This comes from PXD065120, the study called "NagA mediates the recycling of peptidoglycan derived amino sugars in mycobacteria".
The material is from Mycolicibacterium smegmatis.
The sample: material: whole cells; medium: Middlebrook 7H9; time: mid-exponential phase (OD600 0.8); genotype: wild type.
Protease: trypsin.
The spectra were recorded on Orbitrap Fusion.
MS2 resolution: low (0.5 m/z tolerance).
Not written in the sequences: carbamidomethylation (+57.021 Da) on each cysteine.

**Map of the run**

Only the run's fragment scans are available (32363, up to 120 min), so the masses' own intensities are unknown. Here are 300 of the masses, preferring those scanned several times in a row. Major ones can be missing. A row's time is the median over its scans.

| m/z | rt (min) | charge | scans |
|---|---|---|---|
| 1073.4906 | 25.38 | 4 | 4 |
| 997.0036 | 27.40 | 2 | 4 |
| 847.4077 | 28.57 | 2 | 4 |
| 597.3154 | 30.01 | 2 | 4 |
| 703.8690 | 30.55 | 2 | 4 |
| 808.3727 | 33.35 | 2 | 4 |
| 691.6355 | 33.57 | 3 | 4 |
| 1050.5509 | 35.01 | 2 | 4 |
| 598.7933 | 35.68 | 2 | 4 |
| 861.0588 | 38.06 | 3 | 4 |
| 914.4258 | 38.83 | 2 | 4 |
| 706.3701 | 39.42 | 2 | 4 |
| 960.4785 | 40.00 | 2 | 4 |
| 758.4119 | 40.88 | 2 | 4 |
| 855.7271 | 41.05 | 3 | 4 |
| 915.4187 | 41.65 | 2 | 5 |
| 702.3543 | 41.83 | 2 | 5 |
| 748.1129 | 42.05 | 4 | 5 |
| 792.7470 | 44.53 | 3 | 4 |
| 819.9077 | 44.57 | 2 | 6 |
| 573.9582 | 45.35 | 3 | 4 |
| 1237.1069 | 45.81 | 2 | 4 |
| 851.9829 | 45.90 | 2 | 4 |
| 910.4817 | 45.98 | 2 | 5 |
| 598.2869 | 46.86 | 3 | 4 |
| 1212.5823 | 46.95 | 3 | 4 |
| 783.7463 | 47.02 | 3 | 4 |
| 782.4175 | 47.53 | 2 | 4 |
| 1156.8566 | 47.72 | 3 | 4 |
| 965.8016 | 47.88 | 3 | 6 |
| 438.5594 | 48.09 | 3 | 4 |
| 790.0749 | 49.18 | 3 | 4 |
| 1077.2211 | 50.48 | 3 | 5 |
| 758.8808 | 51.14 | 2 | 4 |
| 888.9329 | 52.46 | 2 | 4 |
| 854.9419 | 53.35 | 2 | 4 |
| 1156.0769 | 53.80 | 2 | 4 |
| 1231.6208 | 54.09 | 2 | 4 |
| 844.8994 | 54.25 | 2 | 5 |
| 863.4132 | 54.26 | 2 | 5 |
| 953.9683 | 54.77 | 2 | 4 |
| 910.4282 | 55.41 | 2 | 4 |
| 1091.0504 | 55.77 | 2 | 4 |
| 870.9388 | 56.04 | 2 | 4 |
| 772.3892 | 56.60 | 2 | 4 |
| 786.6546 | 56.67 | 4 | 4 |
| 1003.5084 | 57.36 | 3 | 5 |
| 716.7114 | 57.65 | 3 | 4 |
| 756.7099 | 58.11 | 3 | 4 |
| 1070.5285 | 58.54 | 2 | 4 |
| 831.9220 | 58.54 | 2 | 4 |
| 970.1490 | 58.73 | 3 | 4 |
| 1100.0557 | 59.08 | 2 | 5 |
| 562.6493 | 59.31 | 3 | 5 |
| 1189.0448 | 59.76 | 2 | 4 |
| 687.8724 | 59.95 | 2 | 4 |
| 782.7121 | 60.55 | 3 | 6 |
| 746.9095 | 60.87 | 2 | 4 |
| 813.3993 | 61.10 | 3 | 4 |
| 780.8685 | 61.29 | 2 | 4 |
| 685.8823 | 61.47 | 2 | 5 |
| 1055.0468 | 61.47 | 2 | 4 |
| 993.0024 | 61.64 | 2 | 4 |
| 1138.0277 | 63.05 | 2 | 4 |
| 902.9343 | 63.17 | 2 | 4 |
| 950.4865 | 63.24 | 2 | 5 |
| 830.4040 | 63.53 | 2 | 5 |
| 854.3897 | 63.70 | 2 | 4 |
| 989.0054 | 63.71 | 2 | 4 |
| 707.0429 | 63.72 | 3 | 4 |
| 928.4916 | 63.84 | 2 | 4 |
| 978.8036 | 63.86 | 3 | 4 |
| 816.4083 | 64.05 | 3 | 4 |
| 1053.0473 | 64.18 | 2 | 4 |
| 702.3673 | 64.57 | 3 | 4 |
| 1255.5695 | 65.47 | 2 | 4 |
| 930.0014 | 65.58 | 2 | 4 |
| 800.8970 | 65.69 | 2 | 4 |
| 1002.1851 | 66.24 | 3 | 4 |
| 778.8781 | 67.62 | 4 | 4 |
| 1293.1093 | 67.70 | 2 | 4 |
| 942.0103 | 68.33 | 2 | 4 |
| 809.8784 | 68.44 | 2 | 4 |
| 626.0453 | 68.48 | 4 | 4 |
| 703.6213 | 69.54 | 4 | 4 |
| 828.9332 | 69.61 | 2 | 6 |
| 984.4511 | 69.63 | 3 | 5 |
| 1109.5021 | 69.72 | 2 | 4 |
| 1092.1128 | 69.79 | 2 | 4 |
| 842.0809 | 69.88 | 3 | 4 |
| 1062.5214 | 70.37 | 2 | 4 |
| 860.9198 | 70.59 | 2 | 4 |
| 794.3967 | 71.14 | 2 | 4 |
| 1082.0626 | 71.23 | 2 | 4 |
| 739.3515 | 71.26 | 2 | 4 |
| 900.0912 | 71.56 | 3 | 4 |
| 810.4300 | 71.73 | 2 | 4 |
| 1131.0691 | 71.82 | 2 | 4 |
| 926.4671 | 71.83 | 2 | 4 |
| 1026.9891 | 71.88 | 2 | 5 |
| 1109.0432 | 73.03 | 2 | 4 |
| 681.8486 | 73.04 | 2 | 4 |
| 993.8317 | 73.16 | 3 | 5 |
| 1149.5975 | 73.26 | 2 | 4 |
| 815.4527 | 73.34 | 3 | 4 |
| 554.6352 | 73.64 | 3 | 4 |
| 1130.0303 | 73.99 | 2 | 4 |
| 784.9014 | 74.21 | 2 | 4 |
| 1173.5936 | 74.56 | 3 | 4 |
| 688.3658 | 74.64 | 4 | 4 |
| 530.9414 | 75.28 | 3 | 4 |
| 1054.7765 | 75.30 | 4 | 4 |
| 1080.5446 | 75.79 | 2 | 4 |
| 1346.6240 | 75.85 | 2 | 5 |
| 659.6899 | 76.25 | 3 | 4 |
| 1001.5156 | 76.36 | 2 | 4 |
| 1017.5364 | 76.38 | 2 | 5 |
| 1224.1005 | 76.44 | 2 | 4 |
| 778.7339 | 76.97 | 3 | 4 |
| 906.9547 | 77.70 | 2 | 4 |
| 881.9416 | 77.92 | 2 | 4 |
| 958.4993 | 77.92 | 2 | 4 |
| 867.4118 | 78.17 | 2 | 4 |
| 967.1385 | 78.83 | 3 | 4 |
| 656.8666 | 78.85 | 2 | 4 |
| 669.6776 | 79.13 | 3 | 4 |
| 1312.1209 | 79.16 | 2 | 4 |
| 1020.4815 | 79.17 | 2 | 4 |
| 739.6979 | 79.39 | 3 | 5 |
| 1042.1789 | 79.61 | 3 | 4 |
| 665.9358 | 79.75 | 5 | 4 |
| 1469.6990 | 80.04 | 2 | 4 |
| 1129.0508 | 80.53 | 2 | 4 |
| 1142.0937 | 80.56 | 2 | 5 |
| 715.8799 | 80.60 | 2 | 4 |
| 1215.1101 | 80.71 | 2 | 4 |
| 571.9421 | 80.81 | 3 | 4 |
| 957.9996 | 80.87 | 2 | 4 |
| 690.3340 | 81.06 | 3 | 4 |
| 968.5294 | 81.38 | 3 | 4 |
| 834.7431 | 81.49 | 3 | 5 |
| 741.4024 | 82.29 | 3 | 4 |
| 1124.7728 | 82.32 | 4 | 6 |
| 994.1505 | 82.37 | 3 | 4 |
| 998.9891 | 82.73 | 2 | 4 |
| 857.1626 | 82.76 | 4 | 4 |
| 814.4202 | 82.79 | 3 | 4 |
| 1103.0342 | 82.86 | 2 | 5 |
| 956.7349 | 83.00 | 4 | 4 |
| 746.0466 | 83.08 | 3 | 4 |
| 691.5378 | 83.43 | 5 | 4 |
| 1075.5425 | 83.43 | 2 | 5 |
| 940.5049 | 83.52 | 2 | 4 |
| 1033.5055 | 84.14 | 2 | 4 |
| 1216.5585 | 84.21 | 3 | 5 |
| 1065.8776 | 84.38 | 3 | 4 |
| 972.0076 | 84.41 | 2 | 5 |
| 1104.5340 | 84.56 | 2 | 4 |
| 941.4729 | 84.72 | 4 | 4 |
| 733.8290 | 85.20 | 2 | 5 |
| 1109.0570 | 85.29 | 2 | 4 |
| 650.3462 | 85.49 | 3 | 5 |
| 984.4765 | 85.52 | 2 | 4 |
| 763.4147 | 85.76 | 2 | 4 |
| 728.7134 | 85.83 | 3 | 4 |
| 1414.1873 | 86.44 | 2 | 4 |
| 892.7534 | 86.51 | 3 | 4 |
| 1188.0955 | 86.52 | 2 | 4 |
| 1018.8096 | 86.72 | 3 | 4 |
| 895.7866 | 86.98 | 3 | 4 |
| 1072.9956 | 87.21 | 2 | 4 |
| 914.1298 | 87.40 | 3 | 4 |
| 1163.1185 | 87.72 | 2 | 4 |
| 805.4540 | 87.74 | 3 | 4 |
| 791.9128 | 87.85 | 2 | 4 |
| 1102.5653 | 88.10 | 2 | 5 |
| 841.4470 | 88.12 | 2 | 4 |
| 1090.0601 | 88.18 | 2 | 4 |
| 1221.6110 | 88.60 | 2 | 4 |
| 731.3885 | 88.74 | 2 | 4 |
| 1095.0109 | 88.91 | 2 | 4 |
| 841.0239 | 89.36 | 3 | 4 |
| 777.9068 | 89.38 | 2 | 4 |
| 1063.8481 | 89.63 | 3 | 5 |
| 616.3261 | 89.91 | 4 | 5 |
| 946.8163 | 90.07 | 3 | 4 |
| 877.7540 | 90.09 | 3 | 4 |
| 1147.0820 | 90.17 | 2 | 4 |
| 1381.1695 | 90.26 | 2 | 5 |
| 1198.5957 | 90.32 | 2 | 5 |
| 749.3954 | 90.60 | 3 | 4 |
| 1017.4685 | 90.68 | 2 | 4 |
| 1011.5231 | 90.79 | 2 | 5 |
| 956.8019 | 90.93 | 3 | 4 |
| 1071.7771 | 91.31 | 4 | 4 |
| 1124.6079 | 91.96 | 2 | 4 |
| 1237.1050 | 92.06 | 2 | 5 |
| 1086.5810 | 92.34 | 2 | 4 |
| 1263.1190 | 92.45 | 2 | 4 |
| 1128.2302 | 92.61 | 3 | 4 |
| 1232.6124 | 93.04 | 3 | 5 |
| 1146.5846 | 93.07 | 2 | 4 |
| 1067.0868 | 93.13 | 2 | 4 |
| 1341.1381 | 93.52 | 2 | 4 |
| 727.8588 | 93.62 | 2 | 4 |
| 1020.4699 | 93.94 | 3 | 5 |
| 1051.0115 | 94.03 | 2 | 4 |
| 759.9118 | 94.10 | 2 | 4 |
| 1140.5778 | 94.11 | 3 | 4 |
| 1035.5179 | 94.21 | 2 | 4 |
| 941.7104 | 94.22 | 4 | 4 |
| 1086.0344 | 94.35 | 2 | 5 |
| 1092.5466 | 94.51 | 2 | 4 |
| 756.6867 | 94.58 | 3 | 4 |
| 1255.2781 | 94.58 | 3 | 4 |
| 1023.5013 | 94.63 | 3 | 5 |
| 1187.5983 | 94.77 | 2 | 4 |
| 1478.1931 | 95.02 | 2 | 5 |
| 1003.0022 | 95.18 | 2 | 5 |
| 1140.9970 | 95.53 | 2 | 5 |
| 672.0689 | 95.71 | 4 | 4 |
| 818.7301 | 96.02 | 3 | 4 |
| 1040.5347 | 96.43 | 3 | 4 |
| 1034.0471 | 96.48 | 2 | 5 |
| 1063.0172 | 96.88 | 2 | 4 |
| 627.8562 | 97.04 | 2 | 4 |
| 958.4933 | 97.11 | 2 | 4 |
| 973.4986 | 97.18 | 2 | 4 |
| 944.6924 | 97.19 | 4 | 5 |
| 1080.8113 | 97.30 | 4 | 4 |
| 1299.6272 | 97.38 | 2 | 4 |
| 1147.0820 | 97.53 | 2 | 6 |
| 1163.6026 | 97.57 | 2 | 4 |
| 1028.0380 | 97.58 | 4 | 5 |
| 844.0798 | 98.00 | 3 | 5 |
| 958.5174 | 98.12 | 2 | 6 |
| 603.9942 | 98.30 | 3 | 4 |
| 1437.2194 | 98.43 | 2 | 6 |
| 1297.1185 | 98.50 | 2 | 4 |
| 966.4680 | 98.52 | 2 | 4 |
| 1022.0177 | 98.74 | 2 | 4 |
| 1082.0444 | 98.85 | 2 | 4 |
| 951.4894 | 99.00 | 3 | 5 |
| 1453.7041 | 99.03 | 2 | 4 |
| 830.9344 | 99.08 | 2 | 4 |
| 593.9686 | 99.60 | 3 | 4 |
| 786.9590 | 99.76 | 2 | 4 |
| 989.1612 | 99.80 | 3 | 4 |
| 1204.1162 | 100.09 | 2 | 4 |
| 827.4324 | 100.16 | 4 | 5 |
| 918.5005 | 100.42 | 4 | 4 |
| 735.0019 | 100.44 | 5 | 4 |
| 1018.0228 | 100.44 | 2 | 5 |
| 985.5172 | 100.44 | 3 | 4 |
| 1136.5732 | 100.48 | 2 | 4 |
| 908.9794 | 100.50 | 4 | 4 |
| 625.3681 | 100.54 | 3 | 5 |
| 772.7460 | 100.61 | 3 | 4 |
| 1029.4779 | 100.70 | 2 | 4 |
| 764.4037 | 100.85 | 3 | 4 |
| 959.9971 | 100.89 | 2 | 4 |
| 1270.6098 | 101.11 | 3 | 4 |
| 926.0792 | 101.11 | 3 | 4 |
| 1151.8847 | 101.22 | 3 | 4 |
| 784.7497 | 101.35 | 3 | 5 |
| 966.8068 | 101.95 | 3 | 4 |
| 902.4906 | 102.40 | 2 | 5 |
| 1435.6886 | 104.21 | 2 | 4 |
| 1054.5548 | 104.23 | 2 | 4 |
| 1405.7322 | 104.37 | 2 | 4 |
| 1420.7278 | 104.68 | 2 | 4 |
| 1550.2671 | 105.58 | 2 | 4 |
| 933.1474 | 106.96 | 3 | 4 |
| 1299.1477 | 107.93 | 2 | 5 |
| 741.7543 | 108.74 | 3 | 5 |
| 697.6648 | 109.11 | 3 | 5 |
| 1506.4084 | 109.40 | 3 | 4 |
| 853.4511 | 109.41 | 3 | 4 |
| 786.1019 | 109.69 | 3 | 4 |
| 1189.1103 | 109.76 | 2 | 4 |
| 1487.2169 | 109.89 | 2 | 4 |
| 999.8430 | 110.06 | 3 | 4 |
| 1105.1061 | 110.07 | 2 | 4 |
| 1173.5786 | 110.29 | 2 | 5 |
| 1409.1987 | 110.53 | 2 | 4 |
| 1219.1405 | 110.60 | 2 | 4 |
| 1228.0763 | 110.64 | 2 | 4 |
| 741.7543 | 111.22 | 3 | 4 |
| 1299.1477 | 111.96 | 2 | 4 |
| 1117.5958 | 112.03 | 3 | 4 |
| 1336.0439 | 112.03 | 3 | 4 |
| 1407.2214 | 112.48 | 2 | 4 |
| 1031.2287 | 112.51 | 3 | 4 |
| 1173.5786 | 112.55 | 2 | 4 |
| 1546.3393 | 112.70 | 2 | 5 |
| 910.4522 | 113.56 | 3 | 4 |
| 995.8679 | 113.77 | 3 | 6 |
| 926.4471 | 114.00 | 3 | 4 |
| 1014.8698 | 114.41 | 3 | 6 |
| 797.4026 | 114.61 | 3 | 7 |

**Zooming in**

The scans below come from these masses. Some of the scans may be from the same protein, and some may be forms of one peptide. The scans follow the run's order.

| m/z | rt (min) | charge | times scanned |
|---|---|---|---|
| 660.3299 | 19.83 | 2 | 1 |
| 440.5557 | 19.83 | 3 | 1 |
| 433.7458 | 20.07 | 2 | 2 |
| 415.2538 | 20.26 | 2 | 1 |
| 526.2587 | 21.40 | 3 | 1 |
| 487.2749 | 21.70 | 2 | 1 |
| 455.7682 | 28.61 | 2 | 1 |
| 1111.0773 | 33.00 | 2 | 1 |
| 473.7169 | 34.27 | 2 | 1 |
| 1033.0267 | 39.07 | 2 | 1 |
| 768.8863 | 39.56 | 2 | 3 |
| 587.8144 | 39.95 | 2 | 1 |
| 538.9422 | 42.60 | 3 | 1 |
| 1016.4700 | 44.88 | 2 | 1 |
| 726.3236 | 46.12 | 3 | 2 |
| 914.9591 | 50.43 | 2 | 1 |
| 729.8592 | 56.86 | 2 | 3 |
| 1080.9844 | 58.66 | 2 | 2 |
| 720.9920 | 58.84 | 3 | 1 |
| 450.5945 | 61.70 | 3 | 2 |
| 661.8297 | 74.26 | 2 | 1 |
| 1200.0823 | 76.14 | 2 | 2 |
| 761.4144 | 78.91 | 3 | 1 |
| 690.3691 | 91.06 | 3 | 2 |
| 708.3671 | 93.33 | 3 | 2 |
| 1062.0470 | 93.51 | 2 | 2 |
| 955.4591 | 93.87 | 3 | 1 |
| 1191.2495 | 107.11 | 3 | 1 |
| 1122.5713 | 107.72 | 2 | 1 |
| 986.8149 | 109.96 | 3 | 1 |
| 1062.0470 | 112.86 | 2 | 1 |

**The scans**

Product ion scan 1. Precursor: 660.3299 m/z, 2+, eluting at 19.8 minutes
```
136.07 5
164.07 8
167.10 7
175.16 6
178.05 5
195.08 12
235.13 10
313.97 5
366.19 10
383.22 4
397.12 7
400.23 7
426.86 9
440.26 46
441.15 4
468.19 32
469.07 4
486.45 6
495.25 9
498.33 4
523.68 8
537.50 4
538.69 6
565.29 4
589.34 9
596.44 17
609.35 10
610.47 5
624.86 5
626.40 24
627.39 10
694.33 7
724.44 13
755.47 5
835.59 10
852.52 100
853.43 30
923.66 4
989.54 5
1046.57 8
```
Peak identities: 400.23 -> y3 +RPK; 626.40 -> y5 +PE; 755.47 -> y6 +E; 852.52 -> y7 +P; 426.86 -> y7^2; 989.54 -> y8 +H; 495.25 -> y8^2; 1046.57 -> y9 +G; 523.68 -> y9^2; 589.34 -> y10^2 +M; 624.86 -> y11^2 +A; 468.19 -> b5; 565.29 -> b6 +P; 694.33 -> b7 +E; 383.22 -> y3-NH3; 609.35 -> y5-NH3; 486.45 -> y8-H2O^2; 440.26 -> a5; 469.07 -> b5+i; 610.47 -> y5-NH3+i; 627.39 -> y5+i; 853.43 -> y7+i
Best match: AAMGHPEPERPK
P(correct): 99%
Protein: Molybdopterin molybdenumtransferase (MSMEG_0862, A0QQS7)

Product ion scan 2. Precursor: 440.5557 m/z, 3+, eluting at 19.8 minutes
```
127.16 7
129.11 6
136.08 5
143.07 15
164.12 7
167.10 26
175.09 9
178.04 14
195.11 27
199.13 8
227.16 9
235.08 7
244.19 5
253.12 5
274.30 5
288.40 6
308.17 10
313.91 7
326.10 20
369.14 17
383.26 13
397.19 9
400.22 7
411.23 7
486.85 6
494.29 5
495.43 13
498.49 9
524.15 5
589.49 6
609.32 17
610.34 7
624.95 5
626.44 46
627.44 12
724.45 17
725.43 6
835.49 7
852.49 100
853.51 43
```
The same neutral mass as scan 1, at another charge and at about the same time. Recurring here: that scan's y3, y5, y7, y8^2, y10^2 and y11^2.
Peak identities: 244.19 -> y2 +PK; 400.22 -> y3 +R; 626.44 -> y5 +PE; 313.91 -> y5^2; 852.49 -> y7 +PE; 495.43 -> y8^2 +H; 589.49 -> y10^2 +MG; 624.95 -> y11^2 +A; 143.07 -> b2 +AA; 129.11 -> y1-H2O; 227.16 -> y2-NH3; 383.26 -> y3-NH3; 609.32 -> y5-NH3; 835.49 -> y7-NH3; 610.34 -> y5-NH3+i; 627.44 -> y5+i; 853.51 -> y7+i
Best match: AAMGHPEPERPK
P(correct): 99%
Protein: Molybdopterin molybdenumtransferase (MSMEG_0862, A0QQS7)

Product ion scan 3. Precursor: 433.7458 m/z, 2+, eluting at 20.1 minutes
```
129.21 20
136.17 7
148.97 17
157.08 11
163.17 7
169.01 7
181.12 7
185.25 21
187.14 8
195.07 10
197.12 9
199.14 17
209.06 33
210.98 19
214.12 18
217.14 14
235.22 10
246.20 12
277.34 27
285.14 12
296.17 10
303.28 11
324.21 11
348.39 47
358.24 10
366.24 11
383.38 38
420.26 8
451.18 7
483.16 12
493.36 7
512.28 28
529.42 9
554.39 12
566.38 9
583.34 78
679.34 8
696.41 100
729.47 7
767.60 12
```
Peak identities: 246.20 -> y2 +AR; 383.38 -> y3 +H; 512.28 -> y4 +E; 583.34 -> y5 +A; 696.41 -> y6 +L; 157.08 -> y1-H2O; 366.24 -> y3-NH3; 679.34 -> y6-NH3
Best match: AVLAEHAR
P(correct): 99%
Protein: Molybdopterin molybdenumtransferase (MSMEG_0862, A0QQS7)

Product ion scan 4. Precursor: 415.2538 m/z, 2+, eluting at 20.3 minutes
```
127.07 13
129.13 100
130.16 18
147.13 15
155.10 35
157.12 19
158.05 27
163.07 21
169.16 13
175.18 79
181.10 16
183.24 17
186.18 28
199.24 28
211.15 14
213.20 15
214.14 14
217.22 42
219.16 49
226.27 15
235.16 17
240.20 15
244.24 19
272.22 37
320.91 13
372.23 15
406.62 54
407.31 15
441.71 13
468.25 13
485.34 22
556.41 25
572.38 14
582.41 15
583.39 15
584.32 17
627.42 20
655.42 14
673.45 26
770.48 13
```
Peak identities: 175.18 -> y1 +R; 572.38 -> y5; 673.45 -> y6 +T; 485.34 -> b4; 584.32 -> b5 +V; 655.42 -> b6 +A; 157.12 -> y1-H2O; 158.05 -> y1-NH3; 240.20 -> b2-H2O; 468.25 -> b4-NH3; 129.13 -> a1; 406.62 -> parent-H2O^2
Best match: RTINVAR
P(correct): 99%
Protein: Acyl-CoA synthase (fadD28, Q2M5K3)

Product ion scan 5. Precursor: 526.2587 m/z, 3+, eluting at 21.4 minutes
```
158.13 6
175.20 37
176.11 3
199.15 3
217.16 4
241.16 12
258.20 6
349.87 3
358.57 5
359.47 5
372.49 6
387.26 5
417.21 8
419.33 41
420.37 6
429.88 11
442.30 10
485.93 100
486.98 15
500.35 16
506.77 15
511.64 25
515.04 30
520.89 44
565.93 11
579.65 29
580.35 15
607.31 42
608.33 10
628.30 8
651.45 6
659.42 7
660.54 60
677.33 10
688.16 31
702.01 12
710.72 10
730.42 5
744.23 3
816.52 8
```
Peak identities: 175.20 -> y1 +R; 419.33 -> y3 +PF; 677.33 -> y5 +EE; 417.21 -> y6^2 +R; 485.93 -> y7^2 +H; 660.54 -> y10^2 +GYE; 258.20 -> b2 +TR; 607.31 -> b5 +GYE; 744.23 -> b6 +H; 579.65 -> b9^2 +REE; 628.30 -> b10^2 +P; 702.01 -> b11^2 +F; 659.42 -> y5-H2O; 816.52 -> y6-NH3; 651.45 -> y10-H2O^2; 241.16 -> b2-NH3; 420.37 -> y3+i; 608.33 -> b5+i
Best match: TRGYEHREEPFR
P(correct): 99%
Protein: Orotate phosphoribosyltransferase (pyrE, I7GB03)

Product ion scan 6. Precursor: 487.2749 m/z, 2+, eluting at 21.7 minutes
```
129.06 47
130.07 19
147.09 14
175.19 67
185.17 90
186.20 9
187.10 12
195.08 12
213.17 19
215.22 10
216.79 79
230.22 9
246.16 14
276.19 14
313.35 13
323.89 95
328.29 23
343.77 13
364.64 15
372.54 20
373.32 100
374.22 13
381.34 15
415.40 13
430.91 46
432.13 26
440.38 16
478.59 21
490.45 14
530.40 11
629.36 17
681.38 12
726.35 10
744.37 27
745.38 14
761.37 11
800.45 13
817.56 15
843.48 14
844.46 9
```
Peak identities: 175.19 -> y1 +R; 323.89 -> y5^2; 761.37 -> y6 +D; 381.34 -> y6^2; 430.91 -> y7^2 +V; 213.17 -> b2 +IV; 328.29 -> b3 +D; 629.36 -> y5-NH3; 744.37 -> y6-NH3; 843.48 -> y7-NH3; 195.08 -> b2-H2O; 185.17 -> a2; 478.59 -> parent-H2O^2; 745.38 -> y6-NH3+i; 844.46 -> y7-NH3+i
Best match: IVDVDTRR
P(correct): 99%
Protein: Acyl-CoA synthase (fadD28, Q2M5K3)

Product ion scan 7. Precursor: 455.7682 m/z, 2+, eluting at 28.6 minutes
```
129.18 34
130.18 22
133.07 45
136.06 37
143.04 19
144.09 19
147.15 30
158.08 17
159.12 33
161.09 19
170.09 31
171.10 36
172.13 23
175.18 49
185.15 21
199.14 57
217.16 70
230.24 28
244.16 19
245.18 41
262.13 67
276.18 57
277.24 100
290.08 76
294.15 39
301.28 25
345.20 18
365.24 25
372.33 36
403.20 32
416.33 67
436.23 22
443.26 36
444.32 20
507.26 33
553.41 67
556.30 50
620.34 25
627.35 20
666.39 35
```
Peak identities: 175.18 -> y1 +R; 345.20 -> y3 +VA; 416.33 -> y4 +A; 553.41 -> y5 +H; 277.24 -> y5^2; 666.39 -> y6 +L; 245.18 -> b2 +ML; 158.08 -> y1-NH3; 217.16 -> a2
Best match: MLLHAVAR
P(correct): 99%
Protein: Acyl-CoA dehydrogenase (MSMEG_4118, A0QZR2)

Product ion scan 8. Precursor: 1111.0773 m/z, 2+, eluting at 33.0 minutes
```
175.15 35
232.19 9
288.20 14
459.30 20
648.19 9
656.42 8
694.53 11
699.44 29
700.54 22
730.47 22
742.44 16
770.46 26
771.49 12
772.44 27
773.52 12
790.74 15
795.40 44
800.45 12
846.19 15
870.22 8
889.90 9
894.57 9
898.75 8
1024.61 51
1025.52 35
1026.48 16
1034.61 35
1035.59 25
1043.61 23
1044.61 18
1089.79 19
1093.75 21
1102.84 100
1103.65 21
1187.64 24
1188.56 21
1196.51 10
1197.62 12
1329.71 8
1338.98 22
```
Peak identities: 175.15 -> y1 +R; 288.20 -> y2 +L; 699.44 -> b7; 800.45 -> b8 +T; 772.44 -> a8
Best match: RGVLTGDTVTSYGPPASHHLR
P(correct): 90%
Protein: Molybdopterin molybdenumtransferase (MSMEG_0862, A0QQS7)

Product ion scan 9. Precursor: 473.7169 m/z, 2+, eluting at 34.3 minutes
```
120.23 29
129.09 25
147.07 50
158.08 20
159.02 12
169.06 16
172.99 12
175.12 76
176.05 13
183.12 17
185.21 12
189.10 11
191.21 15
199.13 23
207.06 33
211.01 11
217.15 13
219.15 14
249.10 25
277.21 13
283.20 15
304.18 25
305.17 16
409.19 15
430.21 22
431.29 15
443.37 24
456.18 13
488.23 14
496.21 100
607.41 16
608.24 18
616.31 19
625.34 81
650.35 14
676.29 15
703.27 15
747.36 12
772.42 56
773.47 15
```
Peak identities: 409.19 -> y3 +SFR; 496.21 -> y4 +S; 625.34 -> y5 +E; 772.42 -> y6 +F; 430.21 -> y7^2 +S; 147.07 -> a2; 158.08 -> y1-NH3 or b2-NH3; 175.12 -> y1 or b2; 304.18 -> b3-H2O or y2-H2O; 120.23 -> immonium F; 773.47 -> y6+i
Best match: SSFESSFR
P(correct): 99%
Protein: Pyridoxamine 5'-phosphate oxidase-related, FMN-binding protein (MSMEI_4848, I7G6H0)

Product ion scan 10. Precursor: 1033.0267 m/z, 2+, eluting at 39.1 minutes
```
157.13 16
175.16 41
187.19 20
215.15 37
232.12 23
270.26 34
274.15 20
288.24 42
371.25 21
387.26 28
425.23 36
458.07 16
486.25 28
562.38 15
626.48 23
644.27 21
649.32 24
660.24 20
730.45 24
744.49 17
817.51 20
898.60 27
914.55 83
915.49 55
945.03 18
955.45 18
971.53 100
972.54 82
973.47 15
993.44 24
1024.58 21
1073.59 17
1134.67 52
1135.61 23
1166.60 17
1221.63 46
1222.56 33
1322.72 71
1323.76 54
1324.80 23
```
Compared with scan 8, the neutral mass is about 156.10 Da lighter. Recurring here: scan 8's y1 and y2. Shifted by that mass: that scan's b8 to 644.27 (b7 here).
Peak identities: 175.16 -> y1 +R; 288.24 -> y2 +L; 425.23 -> y3 +H; 562.38 -> y4 +H; 649.32 -> y5 +S; 817.51 -> y7 +PA; 914.55 -> y8 +P; 971.53 -> y9 +G; 1134.67 -> y10 +Y; 1221.63 -> y11 +S; 1322.72 -> y12 +T; 898.60 -> y17^2; 157.13 -> b2 +GV; 270.26 -> b3 +L; 371.25 -> b4 +T; 644.27 -> b7 +GDT; 626.48 -> b7-H2O; 915.49 -> y8+i; 1135.61 -> y10+i; 1222.56 -> y11+i; 1323.76 -> y12+i
Best match: GVLTGDTVTSYGPPASHHLR
P(correct): 99%
Protein: Molybdopterin molybdenumtransferase (MSMEG_0862, A0QQS7)

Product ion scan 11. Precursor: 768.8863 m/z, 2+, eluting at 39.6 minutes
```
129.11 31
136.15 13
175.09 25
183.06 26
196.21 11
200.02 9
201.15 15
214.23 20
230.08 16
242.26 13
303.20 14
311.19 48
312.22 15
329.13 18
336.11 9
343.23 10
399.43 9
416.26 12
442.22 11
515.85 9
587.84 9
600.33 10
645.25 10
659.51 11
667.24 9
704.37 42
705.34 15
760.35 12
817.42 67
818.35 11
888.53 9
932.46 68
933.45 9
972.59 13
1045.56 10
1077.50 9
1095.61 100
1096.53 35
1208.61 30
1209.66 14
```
Peak identities: 175.09 -> y1 +R; 303.20 -> y2 +Q; 416.26 -> y3 +I; 817.42 -> y7; 932.46 -> y8 +D; 1095.61 -> y9 +Y; 1208.61 -> y10 +I; 201.15 -> b2 +VT; 329.13 -> b3 +Q; 442.22 -> b4 +I; 1077.50 -> y9-H2O; 183.06 -> b2-H2O; 311.19 -> b3-H2O; 136.15 -> immonium Y; 818.35 -> y7+i; 933.45 -> y8+i; 1096.53 -> y9+i; 1209.66 -> y10+i
Best match: VTQIYDGTNEIQR
P(correct): 99%
Protein: Acyl-CoA dehydrogenase (MSMEG_4118, A0QZR2)

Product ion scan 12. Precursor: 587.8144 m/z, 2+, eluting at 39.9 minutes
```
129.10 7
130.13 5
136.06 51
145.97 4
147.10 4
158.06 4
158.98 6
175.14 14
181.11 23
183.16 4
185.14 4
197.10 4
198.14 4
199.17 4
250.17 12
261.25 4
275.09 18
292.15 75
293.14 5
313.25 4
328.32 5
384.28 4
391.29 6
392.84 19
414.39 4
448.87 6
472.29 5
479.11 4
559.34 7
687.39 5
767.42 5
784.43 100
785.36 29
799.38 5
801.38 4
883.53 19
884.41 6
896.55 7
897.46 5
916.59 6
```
Peak identities: 175.14 -> y1 +R; 472.29 -> y4 +PSL; 559.34 -> y5 +S; 687.39 -> y6 +Q; 784.43 -> y7 +P; 392.84 -> y7^2; 883.53 -> y8 +V; 292.15 -> b2 +YQ; 391.29 -> b3 +V; 158.06 -> y1-NH3; 767.42 -> y7-NH3; 275.09 -> b2-NH3; 785.36 -> y7+i; 884.41 -> y8+i
Best match: YQVPQSPSLR
P(correct): 99%
Protein: Acyl-CoA synthase (fadD28, Q2M5K3)

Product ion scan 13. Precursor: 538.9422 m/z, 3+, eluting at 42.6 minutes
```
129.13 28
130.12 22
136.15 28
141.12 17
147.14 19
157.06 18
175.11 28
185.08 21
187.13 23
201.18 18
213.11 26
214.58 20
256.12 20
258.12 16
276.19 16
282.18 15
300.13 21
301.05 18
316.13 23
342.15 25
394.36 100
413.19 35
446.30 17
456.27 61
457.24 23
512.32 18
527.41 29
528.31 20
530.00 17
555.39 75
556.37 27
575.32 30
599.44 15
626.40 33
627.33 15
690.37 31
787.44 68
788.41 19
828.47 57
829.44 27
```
Peak identities: 147.14 -> y1 +K; 276.19 -> y2 +E; 446.30 -> y4 +AV; 575.32 -> y5 +E; 690.37 -> y6 +D; 787.44 -> y7 +P; 394.36 -> y7^2; 456.27 -> b3 +RWI; 555.39 -> b4 +V; 626.40 -> b5 +A; 828.47 -> b7 +SD; 527.41 -> a4; 129.13 -> a1 or y1-H2O; 457.24 -> b3+i; 556.37 -> b4+i; 627.33 -> b5+i; 788.41 -> y7+i; 829.44 -> b7+i
Best match: RWIVASDPDEAVEK
P(correct): 99%
Protein: F420-dependent glucose-6-phosphate dehydrogenase (fgd, A0QQJ4)

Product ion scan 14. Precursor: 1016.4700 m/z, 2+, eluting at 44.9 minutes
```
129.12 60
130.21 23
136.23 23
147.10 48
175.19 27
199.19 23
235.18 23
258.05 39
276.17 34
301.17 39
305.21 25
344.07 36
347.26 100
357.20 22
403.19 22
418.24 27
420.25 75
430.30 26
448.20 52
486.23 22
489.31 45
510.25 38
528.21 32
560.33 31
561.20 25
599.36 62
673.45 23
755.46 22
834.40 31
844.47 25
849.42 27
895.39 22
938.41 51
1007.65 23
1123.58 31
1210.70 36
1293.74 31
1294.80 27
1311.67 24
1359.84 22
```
Peak identities: 147.10 -> y1 +K; 276.17 -> y2 +E; 347.26 -> y3 +A; 510.25 -> y4 +Y; 938.41 -> y8; 1123.58 -> y10 +GK; 1210.70 -> y11 +S; 1311.67 -> y12 +T; 895.39 -> y16^2; 129.12 -> b2 +AG; 301.17 -> b4 +DG; 448.20 -> b5 +F; 430.30 -> b5-H2O; 420.25 -> a5; 1007.65 -> parent-H2O^2; 136.23 -> immonium Y
Best match: AGDGFICTSGKGEELYAEK
P(correct): 99%
Protein: F420-dependent glucose-6-phosphate dehydrogenase (fgd, A0QQJ4)

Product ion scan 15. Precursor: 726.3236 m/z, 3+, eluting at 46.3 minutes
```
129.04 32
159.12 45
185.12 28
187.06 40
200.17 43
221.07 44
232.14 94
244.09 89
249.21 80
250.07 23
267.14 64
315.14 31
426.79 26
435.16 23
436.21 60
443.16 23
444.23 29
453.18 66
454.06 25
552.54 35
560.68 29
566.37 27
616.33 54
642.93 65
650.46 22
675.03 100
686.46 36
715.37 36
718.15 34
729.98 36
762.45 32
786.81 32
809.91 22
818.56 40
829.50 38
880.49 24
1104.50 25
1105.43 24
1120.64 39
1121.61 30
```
Peak identities: 436.21 -> y3 +NFR; 650.46 -> y5 +VD; 880.49 -> y7 +DD; 1104.50 -> y9 +SH; 675.03 -> y11^2 +PM(+15.99); 718.15 -> y12^2 +S; 818.56 -> y14^2 +IS; 187.06 -> b2 +DA; 244.09 -> b3 +G; 315.14 -> b4 +A; 443.16 -> b5 +Q; 829.50 -> b9; 159.12 -> a2
Best match: DAGAQVISSPM(+15.99)SHDDVDNFR
P(correct): 99%
Protein: Molybdopterin molybdenumtransferase (MSMEG_0862, A0QQS7)

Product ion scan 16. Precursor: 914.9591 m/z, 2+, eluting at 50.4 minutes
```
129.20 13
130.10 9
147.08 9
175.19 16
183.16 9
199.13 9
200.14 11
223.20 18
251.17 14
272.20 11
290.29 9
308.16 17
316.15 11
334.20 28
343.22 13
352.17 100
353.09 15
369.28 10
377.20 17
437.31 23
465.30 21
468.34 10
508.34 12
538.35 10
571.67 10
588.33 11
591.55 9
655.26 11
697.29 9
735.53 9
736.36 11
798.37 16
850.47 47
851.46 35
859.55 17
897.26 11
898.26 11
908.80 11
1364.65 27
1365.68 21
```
Peak identities: 147.08 -> y1 +K; 859.55 -> y8; 850.47 -> y16^2; 343.22 -> b3 +QVD; 655.26 -> b6 +TNP; 129.20 -> y1-H2O; 200.14 -> a2
Best match: QVDTNPDVTPGQIGIM(+15.99)K
P(correct): 90%
Protein: Acyl-CoA dehydrogenase (MSMEG_4118, A0QZR2)

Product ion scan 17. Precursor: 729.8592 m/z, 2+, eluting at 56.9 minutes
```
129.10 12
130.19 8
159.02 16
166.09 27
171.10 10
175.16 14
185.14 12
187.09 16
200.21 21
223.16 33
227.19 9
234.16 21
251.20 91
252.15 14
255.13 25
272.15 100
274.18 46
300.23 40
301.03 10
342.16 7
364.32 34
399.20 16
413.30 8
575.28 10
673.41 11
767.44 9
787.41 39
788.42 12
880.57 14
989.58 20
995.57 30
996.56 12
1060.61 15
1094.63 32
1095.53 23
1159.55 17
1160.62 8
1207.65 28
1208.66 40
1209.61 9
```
Relative to scan 13, the neutral mass is about 156.10 Da lighter. The peaks in common include that scan's y5 and y7. Shifted by that mass: scan 13's b3 to 300.23 (b2 here), b4 to 399.20 (b3 here).
Peak identities: 575.28 -> y5; 787.41 -> y7 +PD; 989.58 -> y9 +SD; 1060.61 -> y10 +A; 1159.55 -> y11 +V; 300.23 -> b2 +WI; 399.20 -> b3 +V; 129.10 -> y1-H2O; 673.41 -> y6-NH3; 995.57 -> b9-H2O; 272.15 -> a2; 788.42 -> y7+i; 996.56 -> b9-H2O+i; 1160.62 -> y11+i
Best match: WIVASDPDEAVEK
P(correct): 90%
Protein: F420-dependent glucose-6-phosphate dehydrogenase (fgd, A0QQJ4)

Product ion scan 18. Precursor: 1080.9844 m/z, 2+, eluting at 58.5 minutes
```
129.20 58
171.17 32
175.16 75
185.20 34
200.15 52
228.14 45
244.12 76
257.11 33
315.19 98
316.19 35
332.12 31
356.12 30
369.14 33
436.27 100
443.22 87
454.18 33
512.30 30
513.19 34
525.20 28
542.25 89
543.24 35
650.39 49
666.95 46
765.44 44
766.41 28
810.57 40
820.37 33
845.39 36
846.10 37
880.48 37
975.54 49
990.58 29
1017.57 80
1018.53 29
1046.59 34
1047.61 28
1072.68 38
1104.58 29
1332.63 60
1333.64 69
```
Compared with scan 15, the neutral mass is about 15.99 Da lighter. Shared peaks include scan 15's b3, b4, b5, y3, y5, y7 and y9. Shifted by that mass, divided by the ion's charge: that scan's y11^2 to 666.95, y14^2 to 810.57.
Peak identities: 175.16 -> y1 +R; 436.27 -> y3 +NF; 650.39 -> y5 +VD; 765.44 -> y6 +D; 880.48 -> y7 +D; 1017.57 -> y8 +H; 1104.58 -> y9 +S; 1332.63 -> y11 +PM; 666.95 -> y11^2; 810.57 -> y14^2 +ISS; 244.12 -> b3 +DAG; 315.19 -> b4 +A; 443.22 -> b5 +Q; 542.25 -> b6 +V; 525.20 -> b6-NH3; 543.24 -> b6+i; 766.41 -> y6+i; 1018.53 -> y8+i
Best match: DAGAQVISSPMSHDDVDNFR
P(correct): 99%
Protein: Molybdopterin molybdenumtransferase (MSMEG_0862, A0QQS7)

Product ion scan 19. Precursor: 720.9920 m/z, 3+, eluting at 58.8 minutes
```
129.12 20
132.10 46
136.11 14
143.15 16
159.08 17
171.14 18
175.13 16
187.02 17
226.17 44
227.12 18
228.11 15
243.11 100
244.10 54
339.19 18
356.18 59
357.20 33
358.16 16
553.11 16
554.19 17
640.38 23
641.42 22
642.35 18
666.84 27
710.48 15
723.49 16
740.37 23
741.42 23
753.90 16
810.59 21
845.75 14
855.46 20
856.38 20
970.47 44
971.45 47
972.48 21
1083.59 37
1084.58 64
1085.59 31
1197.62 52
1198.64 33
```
The same neutral mass as scan 18, at another charge and at about the same time. Recurring here: that scan's y1, y11^2 and y14^2.
Peak identities: 175.13 -> y1 +R; 553.11 -> y9^2; 666.84 -> y11^2 +PM; 710.48 -> y12^2 +S; 753.90 -> y13^2 +S; 810.59 -> y14^2 +I; 640.38 -> y17^3 +AQV; 187.02 -> b2 +DA; 226.17 -> b3-H2O; 159.08 -> a2
Best match: DAGAQVISSPMSHDDVDNFR
P(correct): 90%
Protein: Molybdopterin molybdenumtransferase (MSMEG_0862, A0QQS7)

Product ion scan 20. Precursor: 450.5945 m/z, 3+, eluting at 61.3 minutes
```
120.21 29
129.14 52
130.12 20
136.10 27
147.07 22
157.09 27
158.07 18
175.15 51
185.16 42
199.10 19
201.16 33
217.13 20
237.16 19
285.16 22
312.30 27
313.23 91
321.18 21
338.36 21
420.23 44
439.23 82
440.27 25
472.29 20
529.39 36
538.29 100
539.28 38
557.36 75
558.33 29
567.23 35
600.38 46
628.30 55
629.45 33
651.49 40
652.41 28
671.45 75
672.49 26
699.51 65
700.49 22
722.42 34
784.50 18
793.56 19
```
Peak identities: 175.15 -> y1 +R; 439.23 -> y3 +TY; 538.29 -> y4 +V; 651.49 -> y5 +L; 722.42 -> y6 +A; 793.56 -> y7 +A; 313.23 -> b3 +RGV; 557.36 -> b5 +PF; 628.30 -> b6 +A; 699.51 -> b7 +A; 321.18 -> y2-NH3; 129.14 -> a1; 285.16 -> a3; 157.09 -> y1-H2O or b3^2; 120.21 -> immonium F; 136.10 -> immonium Y; 440.27 -> y3+i; 539.28 -> y4+i; 558.33 -> b5+i; 700.49 -> b7+i
Best match: RGVPFAALVTYR
P(correct): 99%
Protein: Orotate phosphoribosyltransferase (pyrE, I7GB03)

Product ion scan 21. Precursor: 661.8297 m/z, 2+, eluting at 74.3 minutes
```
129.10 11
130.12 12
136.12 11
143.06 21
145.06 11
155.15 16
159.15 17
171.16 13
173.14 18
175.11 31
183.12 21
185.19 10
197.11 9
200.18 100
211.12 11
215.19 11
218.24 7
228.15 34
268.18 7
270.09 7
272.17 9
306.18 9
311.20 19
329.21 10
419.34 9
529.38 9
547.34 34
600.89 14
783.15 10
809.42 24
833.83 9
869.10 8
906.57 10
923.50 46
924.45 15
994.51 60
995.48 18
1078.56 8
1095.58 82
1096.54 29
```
Peak identities: 175.11 -> y1 +R; 306.18 -> y2 +M; 419.34 -> y3 +L; 547.34 -> y4 +Q; 809.42 -> y6 +FD; 923.50 -> y7 +N; 994.51 -> y8 +A; 1095.58 -> y9 +T; 228.15 -> b2 +NL; 329.21 -> b3 +T; 529.38 -> y4-H2O; 1078.56 -> y9-NH3; 211.12 -> b2-NH3; 311.20 -> b3-H2O; 200.18 -> a2; 924.45 -> y7+i; 995.48 -> y8+i; 1096.54 -> y9+i
Best match: NLTANFDQLMR
P(correct): 99%
Protein: Acyl-CoA synthase (fadD28, Q2M5K3)

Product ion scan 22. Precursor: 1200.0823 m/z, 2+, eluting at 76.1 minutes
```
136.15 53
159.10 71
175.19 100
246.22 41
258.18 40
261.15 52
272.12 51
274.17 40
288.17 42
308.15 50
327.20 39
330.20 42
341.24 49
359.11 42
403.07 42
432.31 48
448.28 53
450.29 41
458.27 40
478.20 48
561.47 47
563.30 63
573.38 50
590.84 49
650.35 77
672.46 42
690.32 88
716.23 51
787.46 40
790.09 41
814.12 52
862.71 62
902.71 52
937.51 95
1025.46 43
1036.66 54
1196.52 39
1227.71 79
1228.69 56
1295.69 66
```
Peak identities: 175.19 -> y1 +R; 448.28 -> y4 +TAT; 650.35 -> y6 +TT; 937.51 -> y9 +SSL; 1036.66 -> y10 +V; 1295.69 -> y13 +GSD; 790.09 -> y16^2 +PDA; 308.15 -> b3 +YGS; 478.20 -> b5 +LG; 573.38 -> b6-H2O; 450.29 -> a5; 563.30 -> a6
Best match: YGSLGITEPDAGSDVSSLTTTATR
P(correct): 90%
Protein: Acyl-CoA dehydrogenase (MSMEG_4118, A0QZR2)

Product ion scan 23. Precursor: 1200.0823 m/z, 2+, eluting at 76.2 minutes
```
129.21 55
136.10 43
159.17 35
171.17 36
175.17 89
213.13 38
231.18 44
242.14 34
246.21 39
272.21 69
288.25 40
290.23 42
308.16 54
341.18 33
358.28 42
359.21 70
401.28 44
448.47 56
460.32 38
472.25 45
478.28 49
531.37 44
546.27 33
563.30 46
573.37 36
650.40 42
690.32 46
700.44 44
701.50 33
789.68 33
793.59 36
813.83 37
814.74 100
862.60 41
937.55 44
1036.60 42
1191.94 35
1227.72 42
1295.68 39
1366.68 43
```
Same precursor as scan 22 and at about the same time. Recurring here: scan 22's b3, b5, y1, y6, y9, y10 and y13.
Peak identities: 175.17 -> y1 +R; 650.40 -> y6; 937.55 -> y9 +SSL; 1036.60 -> y10 +V; 1295.68 -> y13 +GSD; 1366.68 -> y14 +A; 308.16 -> b3 +YGS; 478.28 -> b5 +LG; 290.23 -> b3-H2O; 460.32 -> b5-H2O; 573.37 -> b6-H2O
Best match: YGSLGITEPDAGSDVSSLTTTATR
P(correct): 90%
Protein: Acyl-CoA dehydrogenase (MSMEG_4118, A0QZR2)

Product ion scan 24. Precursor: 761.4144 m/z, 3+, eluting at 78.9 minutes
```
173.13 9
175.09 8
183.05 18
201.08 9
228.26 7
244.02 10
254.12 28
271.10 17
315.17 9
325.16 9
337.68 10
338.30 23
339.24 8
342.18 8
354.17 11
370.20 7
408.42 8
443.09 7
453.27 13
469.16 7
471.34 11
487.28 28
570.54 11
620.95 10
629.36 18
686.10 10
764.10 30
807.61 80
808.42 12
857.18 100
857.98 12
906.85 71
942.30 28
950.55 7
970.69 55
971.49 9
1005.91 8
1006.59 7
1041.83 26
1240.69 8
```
Peak identities: 175.09 -> y1 +R; 487.28 -> y5; 408.42 -> y8^2 +RGD; 629.36 -> y12^2; 686.10 -> y13^2 +I; 764.10 -> y15^2 +GV; 807.61 -> y16^2 +S; 857.18 -> y17^2 +V; 906.85 -> y18^2 +V; 942.30 -> y19^2 +A; 970.69 -> y20^2 +G; 1005.91 -> y21^2 +A; 1041.83 -> y22^2 +A; 201.08 -> b2 +VT; 471.34 -> b6; 570.54 -> b7 +V; 469.16 -> y5-H2O; 1240.69 -> y12-NH3; 183.05 -> b2-H2O; 254.12 -> b3-H2O; 325.16 -> b4-H2O; 453.27 -> b6-H2O; 173.13 -> a2; 315.17 -> a4
Best match: VTAAGAVVSGVIPMVDRGDIAAGR
P(correct): 99%
Protein: Orotate phosphoribosyltransferase (pyrE, I7GB03)

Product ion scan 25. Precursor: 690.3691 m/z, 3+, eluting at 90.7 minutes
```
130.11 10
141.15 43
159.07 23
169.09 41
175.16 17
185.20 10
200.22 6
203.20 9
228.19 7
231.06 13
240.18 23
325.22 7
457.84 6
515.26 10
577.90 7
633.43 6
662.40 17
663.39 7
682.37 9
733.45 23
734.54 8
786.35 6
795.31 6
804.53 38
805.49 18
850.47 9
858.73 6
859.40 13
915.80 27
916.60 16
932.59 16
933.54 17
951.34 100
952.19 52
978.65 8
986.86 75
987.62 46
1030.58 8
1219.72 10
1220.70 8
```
Peak identities: 175.16 -> y1 +R; 515.26 -> y4 +NLI; 662.40 -> y5 +F; 733.45 -> y6 +A; 804.53 -> y7 +A; 932.59 -> y8 +Q; 1219.72 -> y10 +TW; 859.40 -> y14^2; 915.80 -> y15^2 +I; 951.34 -> y16^2 +A; 986.86 -> y17^2 +A; 169.09 -> b2 +PA; 240.18 -> b3 +A; 850.47 -> b8; 633.43 -> b11^2 +TWQ; 933.54 -> b9-H2O; 141.15 -> a2; 325.22 -> a4; 159.07 -> immonium W; 663.39 -> y5+i; 734.54 -> y6+i; 805.49 -> y7+i; 1220.70 -> y10+i
Best match: PAAIERPDTWQAAFNLIR
P(correct): 99%
Protein: Orotate phosphoribosyltransferase (pyrE, I7GB03)

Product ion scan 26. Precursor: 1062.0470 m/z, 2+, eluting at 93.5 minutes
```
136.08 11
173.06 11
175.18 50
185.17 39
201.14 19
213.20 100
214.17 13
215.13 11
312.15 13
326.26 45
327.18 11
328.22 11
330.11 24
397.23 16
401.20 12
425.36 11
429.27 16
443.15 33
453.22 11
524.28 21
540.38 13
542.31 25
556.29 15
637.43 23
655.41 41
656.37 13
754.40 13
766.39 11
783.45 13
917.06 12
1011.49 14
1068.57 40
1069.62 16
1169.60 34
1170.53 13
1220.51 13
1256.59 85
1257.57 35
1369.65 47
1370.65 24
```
Peak identities: 175.18 -> y1 +R; 453.22 -> y3 +YD; 524.28 -> y4 +A; 766.39 -> y6 +EI; 1011.49 -> y9 +GST; 1068.57 -> y10 +G; 1169.60 -> y11 +T; 1256.59 -> y12 +S; 1369.65 -> y13 +I; 213.20 -> b2 +VL; 326.26 -> b3 +L; 425.36 -> b4 +V; 540.38 -> b5 +D; 655.41 -> b6 +D; 754.40 -> b7 +V; 783.45 -> y15-H2O^2; 185.17 -> a2; 637.43 -> b6-H2O or y5; 136.08 -> immonium Y; 656.37 -> b6+i; 1069.62 -> y10+i; 1170.53 -> y11+i; 1257.57 -> y12+i; 1370.65 -> y13+i
Best match: VLLVDDVISTGGSTEIAYDR
P(correct): 99%
Protein: Orotate phosphoribosyltransferase (pyrE, I7GB03)

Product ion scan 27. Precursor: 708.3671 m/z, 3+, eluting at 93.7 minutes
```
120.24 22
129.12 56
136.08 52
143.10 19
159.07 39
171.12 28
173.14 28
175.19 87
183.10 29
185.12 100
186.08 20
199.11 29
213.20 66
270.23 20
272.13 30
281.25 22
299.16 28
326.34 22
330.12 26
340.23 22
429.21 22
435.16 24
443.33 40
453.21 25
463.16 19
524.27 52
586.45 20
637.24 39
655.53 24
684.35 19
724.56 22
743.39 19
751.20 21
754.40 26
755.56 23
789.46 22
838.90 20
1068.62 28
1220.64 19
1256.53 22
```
Same neutral mass as scan 26, in a different charge state and at about the same time. Shared peaks include scan 26's b3, b6, b7, y1, y3, y4, y10 and y12.
Peak identities: 175.19 -> y1 +R; 453.21 -> y3 +YD; 524.27 -> y4 +A; 637.24 -> y5 +I; 1068.62 -> y10; 1256.53 -> y12 +ST; 213.20 -> b2 +VL; 326.34 -> b3 +L; 655.53 -> b6 +VDD; 754.40 -> b7 +V; 272.13 -> y2-H2O; 435.16 -> y3-H2O; 185.12 -> a2; 136.08 -> immonium Y
Best match: VLLVDDVISTGGSTEIAYDR
P(correct): 99%
Protein: Orotate phosphoribosyltransferase (pyrE, I7GB03)

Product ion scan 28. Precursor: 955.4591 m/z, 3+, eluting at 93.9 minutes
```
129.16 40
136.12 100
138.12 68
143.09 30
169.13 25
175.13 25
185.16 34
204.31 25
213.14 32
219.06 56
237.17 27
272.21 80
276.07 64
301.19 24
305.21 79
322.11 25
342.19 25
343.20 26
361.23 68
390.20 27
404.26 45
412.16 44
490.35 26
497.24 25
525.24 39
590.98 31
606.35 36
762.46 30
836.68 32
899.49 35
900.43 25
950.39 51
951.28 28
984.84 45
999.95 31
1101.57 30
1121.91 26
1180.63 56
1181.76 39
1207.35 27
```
Peak identities: 204.31 -> y2 +GK; 305.21 -> y3 +T; 404.26 -> y4 +V; 606.35 -> y6 +AM; 762.46 -> y8 +GV; 899.49 -> y9 +H; 1180.63 -> y12 +PLA; 590.98 -> y12^2; 836.68 -> y17^2; 950.39 -> y20^2 +GGL; 999.95 -> y21^2 +V; 219.06 -> b2 +AM(+15.99); 276.07 -> b3 +G; 129.16 -> y1-H2O; 136.12 -> immonium Y; 900.43 -> y9+i; 1181.76 -> y12+i
Best match: AM(+15.99)GIEYDAVGGLTM(+15.99)GADPLAHGVAMVTGK
P(correct): 90%
Protein: Orotate phosphoribosyltransferase (pyrE, I7GB03)

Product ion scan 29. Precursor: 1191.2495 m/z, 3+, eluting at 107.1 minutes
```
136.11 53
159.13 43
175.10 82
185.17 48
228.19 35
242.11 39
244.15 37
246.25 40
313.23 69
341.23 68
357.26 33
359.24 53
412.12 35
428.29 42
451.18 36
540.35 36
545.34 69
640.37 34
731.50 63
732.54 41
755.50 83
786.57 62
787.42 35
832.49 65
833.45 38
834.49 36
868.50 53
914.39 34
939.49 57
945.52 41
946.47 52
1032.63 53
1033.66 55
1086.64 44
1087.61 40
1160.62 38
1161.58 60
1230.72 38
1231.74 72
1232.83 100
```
Peak identities: 175.10 -> y1 +R; 246.25 -> y2 +A; 359.24 -> y3 +L; 545.34 -> y5 +SV; 731.50 -> y6 +W; 832.49 -> y7 +T; 945.52 -> y8 +L; 1032.63 -> y9 +S; 1160.62 -> y10 +Q; 1231.74 -> y11 +A; 786.57 -> y15^2; 428.29 -> b4; 640.37 -> b6 +PD; 755.50 -> b7 +D; 868.50 -> b8 +I; 939.49 -> b9 +A; 1086.64 -> b10 +F; 228.19 -> y2-H2O; 341.23 -> y3-H2O; 244.15 -> a3; 136.11 -> immonium Y; 833.45 -> y7+i
Best match: ASLRPDDIAFTFTDYDGDPSGVAQSLTWSVLAR
P(correct): 99%
Protein: Acyl-CoA synthase (fadD28, Q2M5K3)

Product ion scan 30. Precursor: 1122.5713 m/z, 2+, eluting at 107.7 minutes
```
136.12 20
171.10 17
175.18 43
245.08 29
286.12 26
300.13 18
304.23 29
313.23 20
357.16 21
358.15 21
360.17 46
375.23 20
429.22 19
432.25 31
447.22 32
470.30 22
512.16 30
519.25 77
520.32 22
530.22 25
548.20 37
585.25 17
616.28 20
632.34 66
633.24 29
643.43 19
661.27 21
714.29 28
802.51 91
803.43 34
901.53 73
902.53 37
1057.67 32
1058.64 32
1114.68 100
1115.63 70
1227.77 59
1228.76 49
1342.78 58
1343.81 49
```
Peak identities: 175.18 -> y1 +R; 375.23 -> y3 +AE; 432.25 -> y4 +G; 519.25 -> y5 +S; 632.34 -> y6 +I; 802.51 -> y8 +GI; 901.53 -> y9 +V; 1057.67 -> y11 +GV; 1114.68 -> y12 +G; 1227.77 -> y13 +L; 1342.78 -> y14 +D; 548.20 -> b5; 661.27 -> b6 +L; 357.16 -> y3-H2O; 358.15 -> y3-NH3; 171.10 -> b2-H2O; 286.12 -> b3-H2O; 530.22 -> b5-H2O; 643.43 -> b6-H2O; 714.29 -> b7-H2O; 304.23 -> y2 or b3; 520.32 -> y5+i; 633.24 -> y6+i; 803.43 -> y8+i; 1115.63 -> y12+i; 1228.76 -> y13+i; 1343.81 -> y14+i
Best match: TSDEDLAGLDLGGVVGIISGAER
P(correct): 99%
Protein: Acyl-CoA synthase (fadD28, Q2M5K3)

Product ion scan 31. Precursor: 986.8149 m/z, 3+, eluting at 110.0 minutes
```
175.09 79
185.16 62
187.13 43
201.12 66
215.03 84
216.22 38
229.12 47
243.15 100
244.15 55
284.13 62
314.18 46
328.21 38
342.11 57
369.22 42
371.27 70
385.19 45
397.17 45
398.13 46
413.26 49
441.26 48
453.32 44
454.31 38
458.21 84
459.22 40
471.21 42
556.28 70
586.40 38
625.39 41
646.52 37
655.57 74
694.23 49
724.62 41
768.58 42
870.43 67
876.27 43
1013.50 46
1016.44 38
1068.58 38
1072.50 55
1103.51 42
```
Peak identities: 175.09 -> y1 +R; 458.21 -> y3 +PW; 870.43 -> y6 +HFQ; 1072.50 -> y8 +SD; 243.15 -> b2 +EL; 342.11 -> b3 +V; 471.21 -> b4 +E; 314.18 -> a3; 586.40 -> y4 or y9^2
Best match: ELVELAVLAESAGMDSATVSDHFQPWR
P(correct): 90%
Protein: F420-dependent glucose-6-phosphate dehydrogenase (fgd, A0QQJ4)

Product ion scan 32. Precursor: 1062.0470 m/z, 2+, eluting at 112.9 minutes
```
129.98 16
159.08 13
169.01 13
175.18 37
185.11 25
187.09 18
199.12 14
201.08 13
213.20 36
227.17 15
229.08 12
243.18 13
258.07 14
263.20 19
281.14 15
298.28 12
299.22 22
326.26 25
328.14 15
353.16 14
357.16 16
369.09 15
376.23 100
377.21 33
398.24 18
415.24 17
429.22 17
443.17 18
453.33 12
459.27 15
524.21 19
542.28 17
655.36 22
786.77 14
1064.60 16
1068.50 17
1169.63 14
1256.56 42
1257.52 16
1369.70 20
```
Same precursor as scan 26, but 19 min later. Recurring here: scan 26's b3, b6, y1, y3, y4, y10, y12 and y13.
Peak identities: 175.18 -> y1 +R; 453.33 -> y3 +YD; 524.21 -> y4 +A; 1068.50 -> y10; 1256.56 -> y12 +ST; 1369.70 -> y13 +I; 213.20 -> b2 +VL; 326.26 -> b3 +L; 655.36 -> b6 +VDD; 185.11 -> a2; 298.28 -> a3; 1169.63 -> b12 or y11; 1257.52 -> y12+i
Best match: VLLVDDVISTGGSTEIAYDR
P(correct): 99%
Protein: Orotate phosphoribosyltransferase (pyrE, I7GB03)

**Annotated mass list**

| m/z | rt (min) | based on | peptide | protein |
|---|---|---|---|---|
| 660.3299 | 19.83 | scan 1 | AAMGHPEPERPK | Molybdopterin molybdenumtransferase (A0QQS7) |
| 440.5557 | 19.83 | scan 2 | AAMGHPEPERPK | Molybdopterin molybdenumtransferase (A0QQS7) |
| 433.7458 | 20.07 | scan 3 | AVLAEHAR | Molybdopterin molybdenumtransferase (A0QQS7) |
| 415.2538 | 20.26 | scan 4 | RTINVAR | fadD28 |
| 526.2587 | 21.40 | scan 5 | TRGYEHREEPFR | pyrE |
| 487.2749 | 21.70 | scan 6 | IVDVDTRR | fadD28 |
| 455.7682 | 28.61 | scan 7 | MLLHAVAR | Acyl-CoA dehydrogenase (A0QZR2) |
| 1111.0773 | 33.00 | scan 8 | RGVLTGDTVTSYGPPASHHLR | Molybdopterin molybdenumtransferase (A0QQS7) |
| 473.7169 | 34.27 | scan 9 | SSFESSFR | Pyridoxamine 5'-phosphate oxidase-related, FMN-binding protein (I7G6H0) |
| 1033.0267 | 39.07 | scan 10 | GVLTGDTVTSYGPPASHHLR | Molybdopterin molybdenumtransferase (A0QQS7) |
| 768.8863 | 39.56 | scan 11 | VTQIYDGTNEIQR | Acyl-CoA dehydrogenase (A0QZR2) |
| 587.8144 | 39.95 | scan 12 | YQVPQSPSLR | fadD28 |
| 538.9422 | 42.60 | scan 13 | RWIVASDPDEAVEK | fgd |
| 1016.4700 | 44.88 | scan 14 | AGDGFICTSGKGEELYAEK | fgd |
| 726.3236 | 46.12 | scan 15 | DAGAQVISSPM(+15.99)SHDDVDNFR | Molybdopterin molybdenumtransferase (A0QQS7) |
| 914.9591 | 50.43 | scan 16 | QVDTNPDVTPGQIGIM(+15.99)K | Acyl-CoA dehydrogenase (A0QZR2) |
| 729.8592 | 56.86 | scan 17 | WIVASDPDEAVEK | fgd |
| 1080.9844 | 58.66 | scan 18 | DAGAQVISSPMSHDDVDNFR | Molybdopterin molybdenumtransferase (A0QQS7) |
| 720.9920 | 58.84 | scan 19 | DAGAQVISSPMSHDDVDNFR | Molybdopterin molybdenumtransferase (A0QQS7) |
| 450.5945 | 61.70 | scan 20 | RGVPFAALVTYR | pyrE |
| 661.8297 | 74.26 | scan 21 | NLTANFDQLMR | fadD28 |
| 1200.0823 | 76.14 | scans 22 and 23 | YGSLGITEPDAGSDVSSLTTTATR | Acyl-CoA dehydrogenase (A0QZR2) |
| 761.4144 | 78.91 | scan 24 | VTAAGAVVSGVIPMVDRGDIAAGR | pyrE |
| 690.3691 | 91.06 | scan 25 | PAAIERPDTWQAAFNLIR | pyrE |
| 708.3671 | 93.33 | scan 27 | VLLVDDVISTGGSTEIAYDR | pyrE |
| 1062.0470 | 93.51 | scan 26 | VLLVDDVISTGGSTEIAYDR | pyrE |
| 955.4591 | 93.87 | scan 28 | AM(+15.99)GIEYDAVGGLTM(+15.99)GADPLAHGVAMVTGK | pyrE |
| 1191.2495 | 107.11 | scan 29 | ASLRPDDIAFTFTDYDGDPSGVAQSLTWSVLAR | fadD28 |
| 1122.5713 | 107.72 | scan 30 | TSDEDLAGLDLGGVVGIISGAER | fadD28 |
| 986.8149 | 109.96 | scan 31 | ELVELAVLAESAGMDSATVSDHFQPWR | fgd |
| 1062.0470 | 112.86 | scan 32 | VLLVDDVISTGGSTEIAYDR | pyrE |

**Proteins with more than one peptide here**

- Scans 1, 2, 3, 8, 10, 15, 18 and 19: 5 peptides of Molybdopterin molybdenumtransferase (MSMEG_0862, A0QQS7). These scans cover residues 216-243, 317-328 and 348-368 of its 398 residues.
- Scans 4, 6, 12, 21, 29 and 30: 6 peptides of Acyl-CoA synthase (fadD28, Q2M5K3). These scans cover residues 6-45, 180-190, 271-293 and 367-384 of its 569 residues.
- Scans 5, 20, 24, 25, 26, 27, 28 and 32: 6 peptides of Orotate phosphoribosyltransferase (pyrE, I7GB03). These scans cover residues 2-31, 67-95, 124-167 and 171-182 of its 192 residues.
- Scans 7, 11, 16, 22 and 23: 4 peptides of Acyl-CoA dehydrogenase (MSMEG_4118, A0QZR2). These scans cover residues 145-168, 318-342 and 380-392 of its 407 residues.
- Scans 13, 14, 17 and 31: 4 peptides of F420-dependent glucose-6-phosphate dehydrogenase (fgd, A0QQJ4). These scans cover residues 19-45, 188-206 and 283-296 of its 336 residues.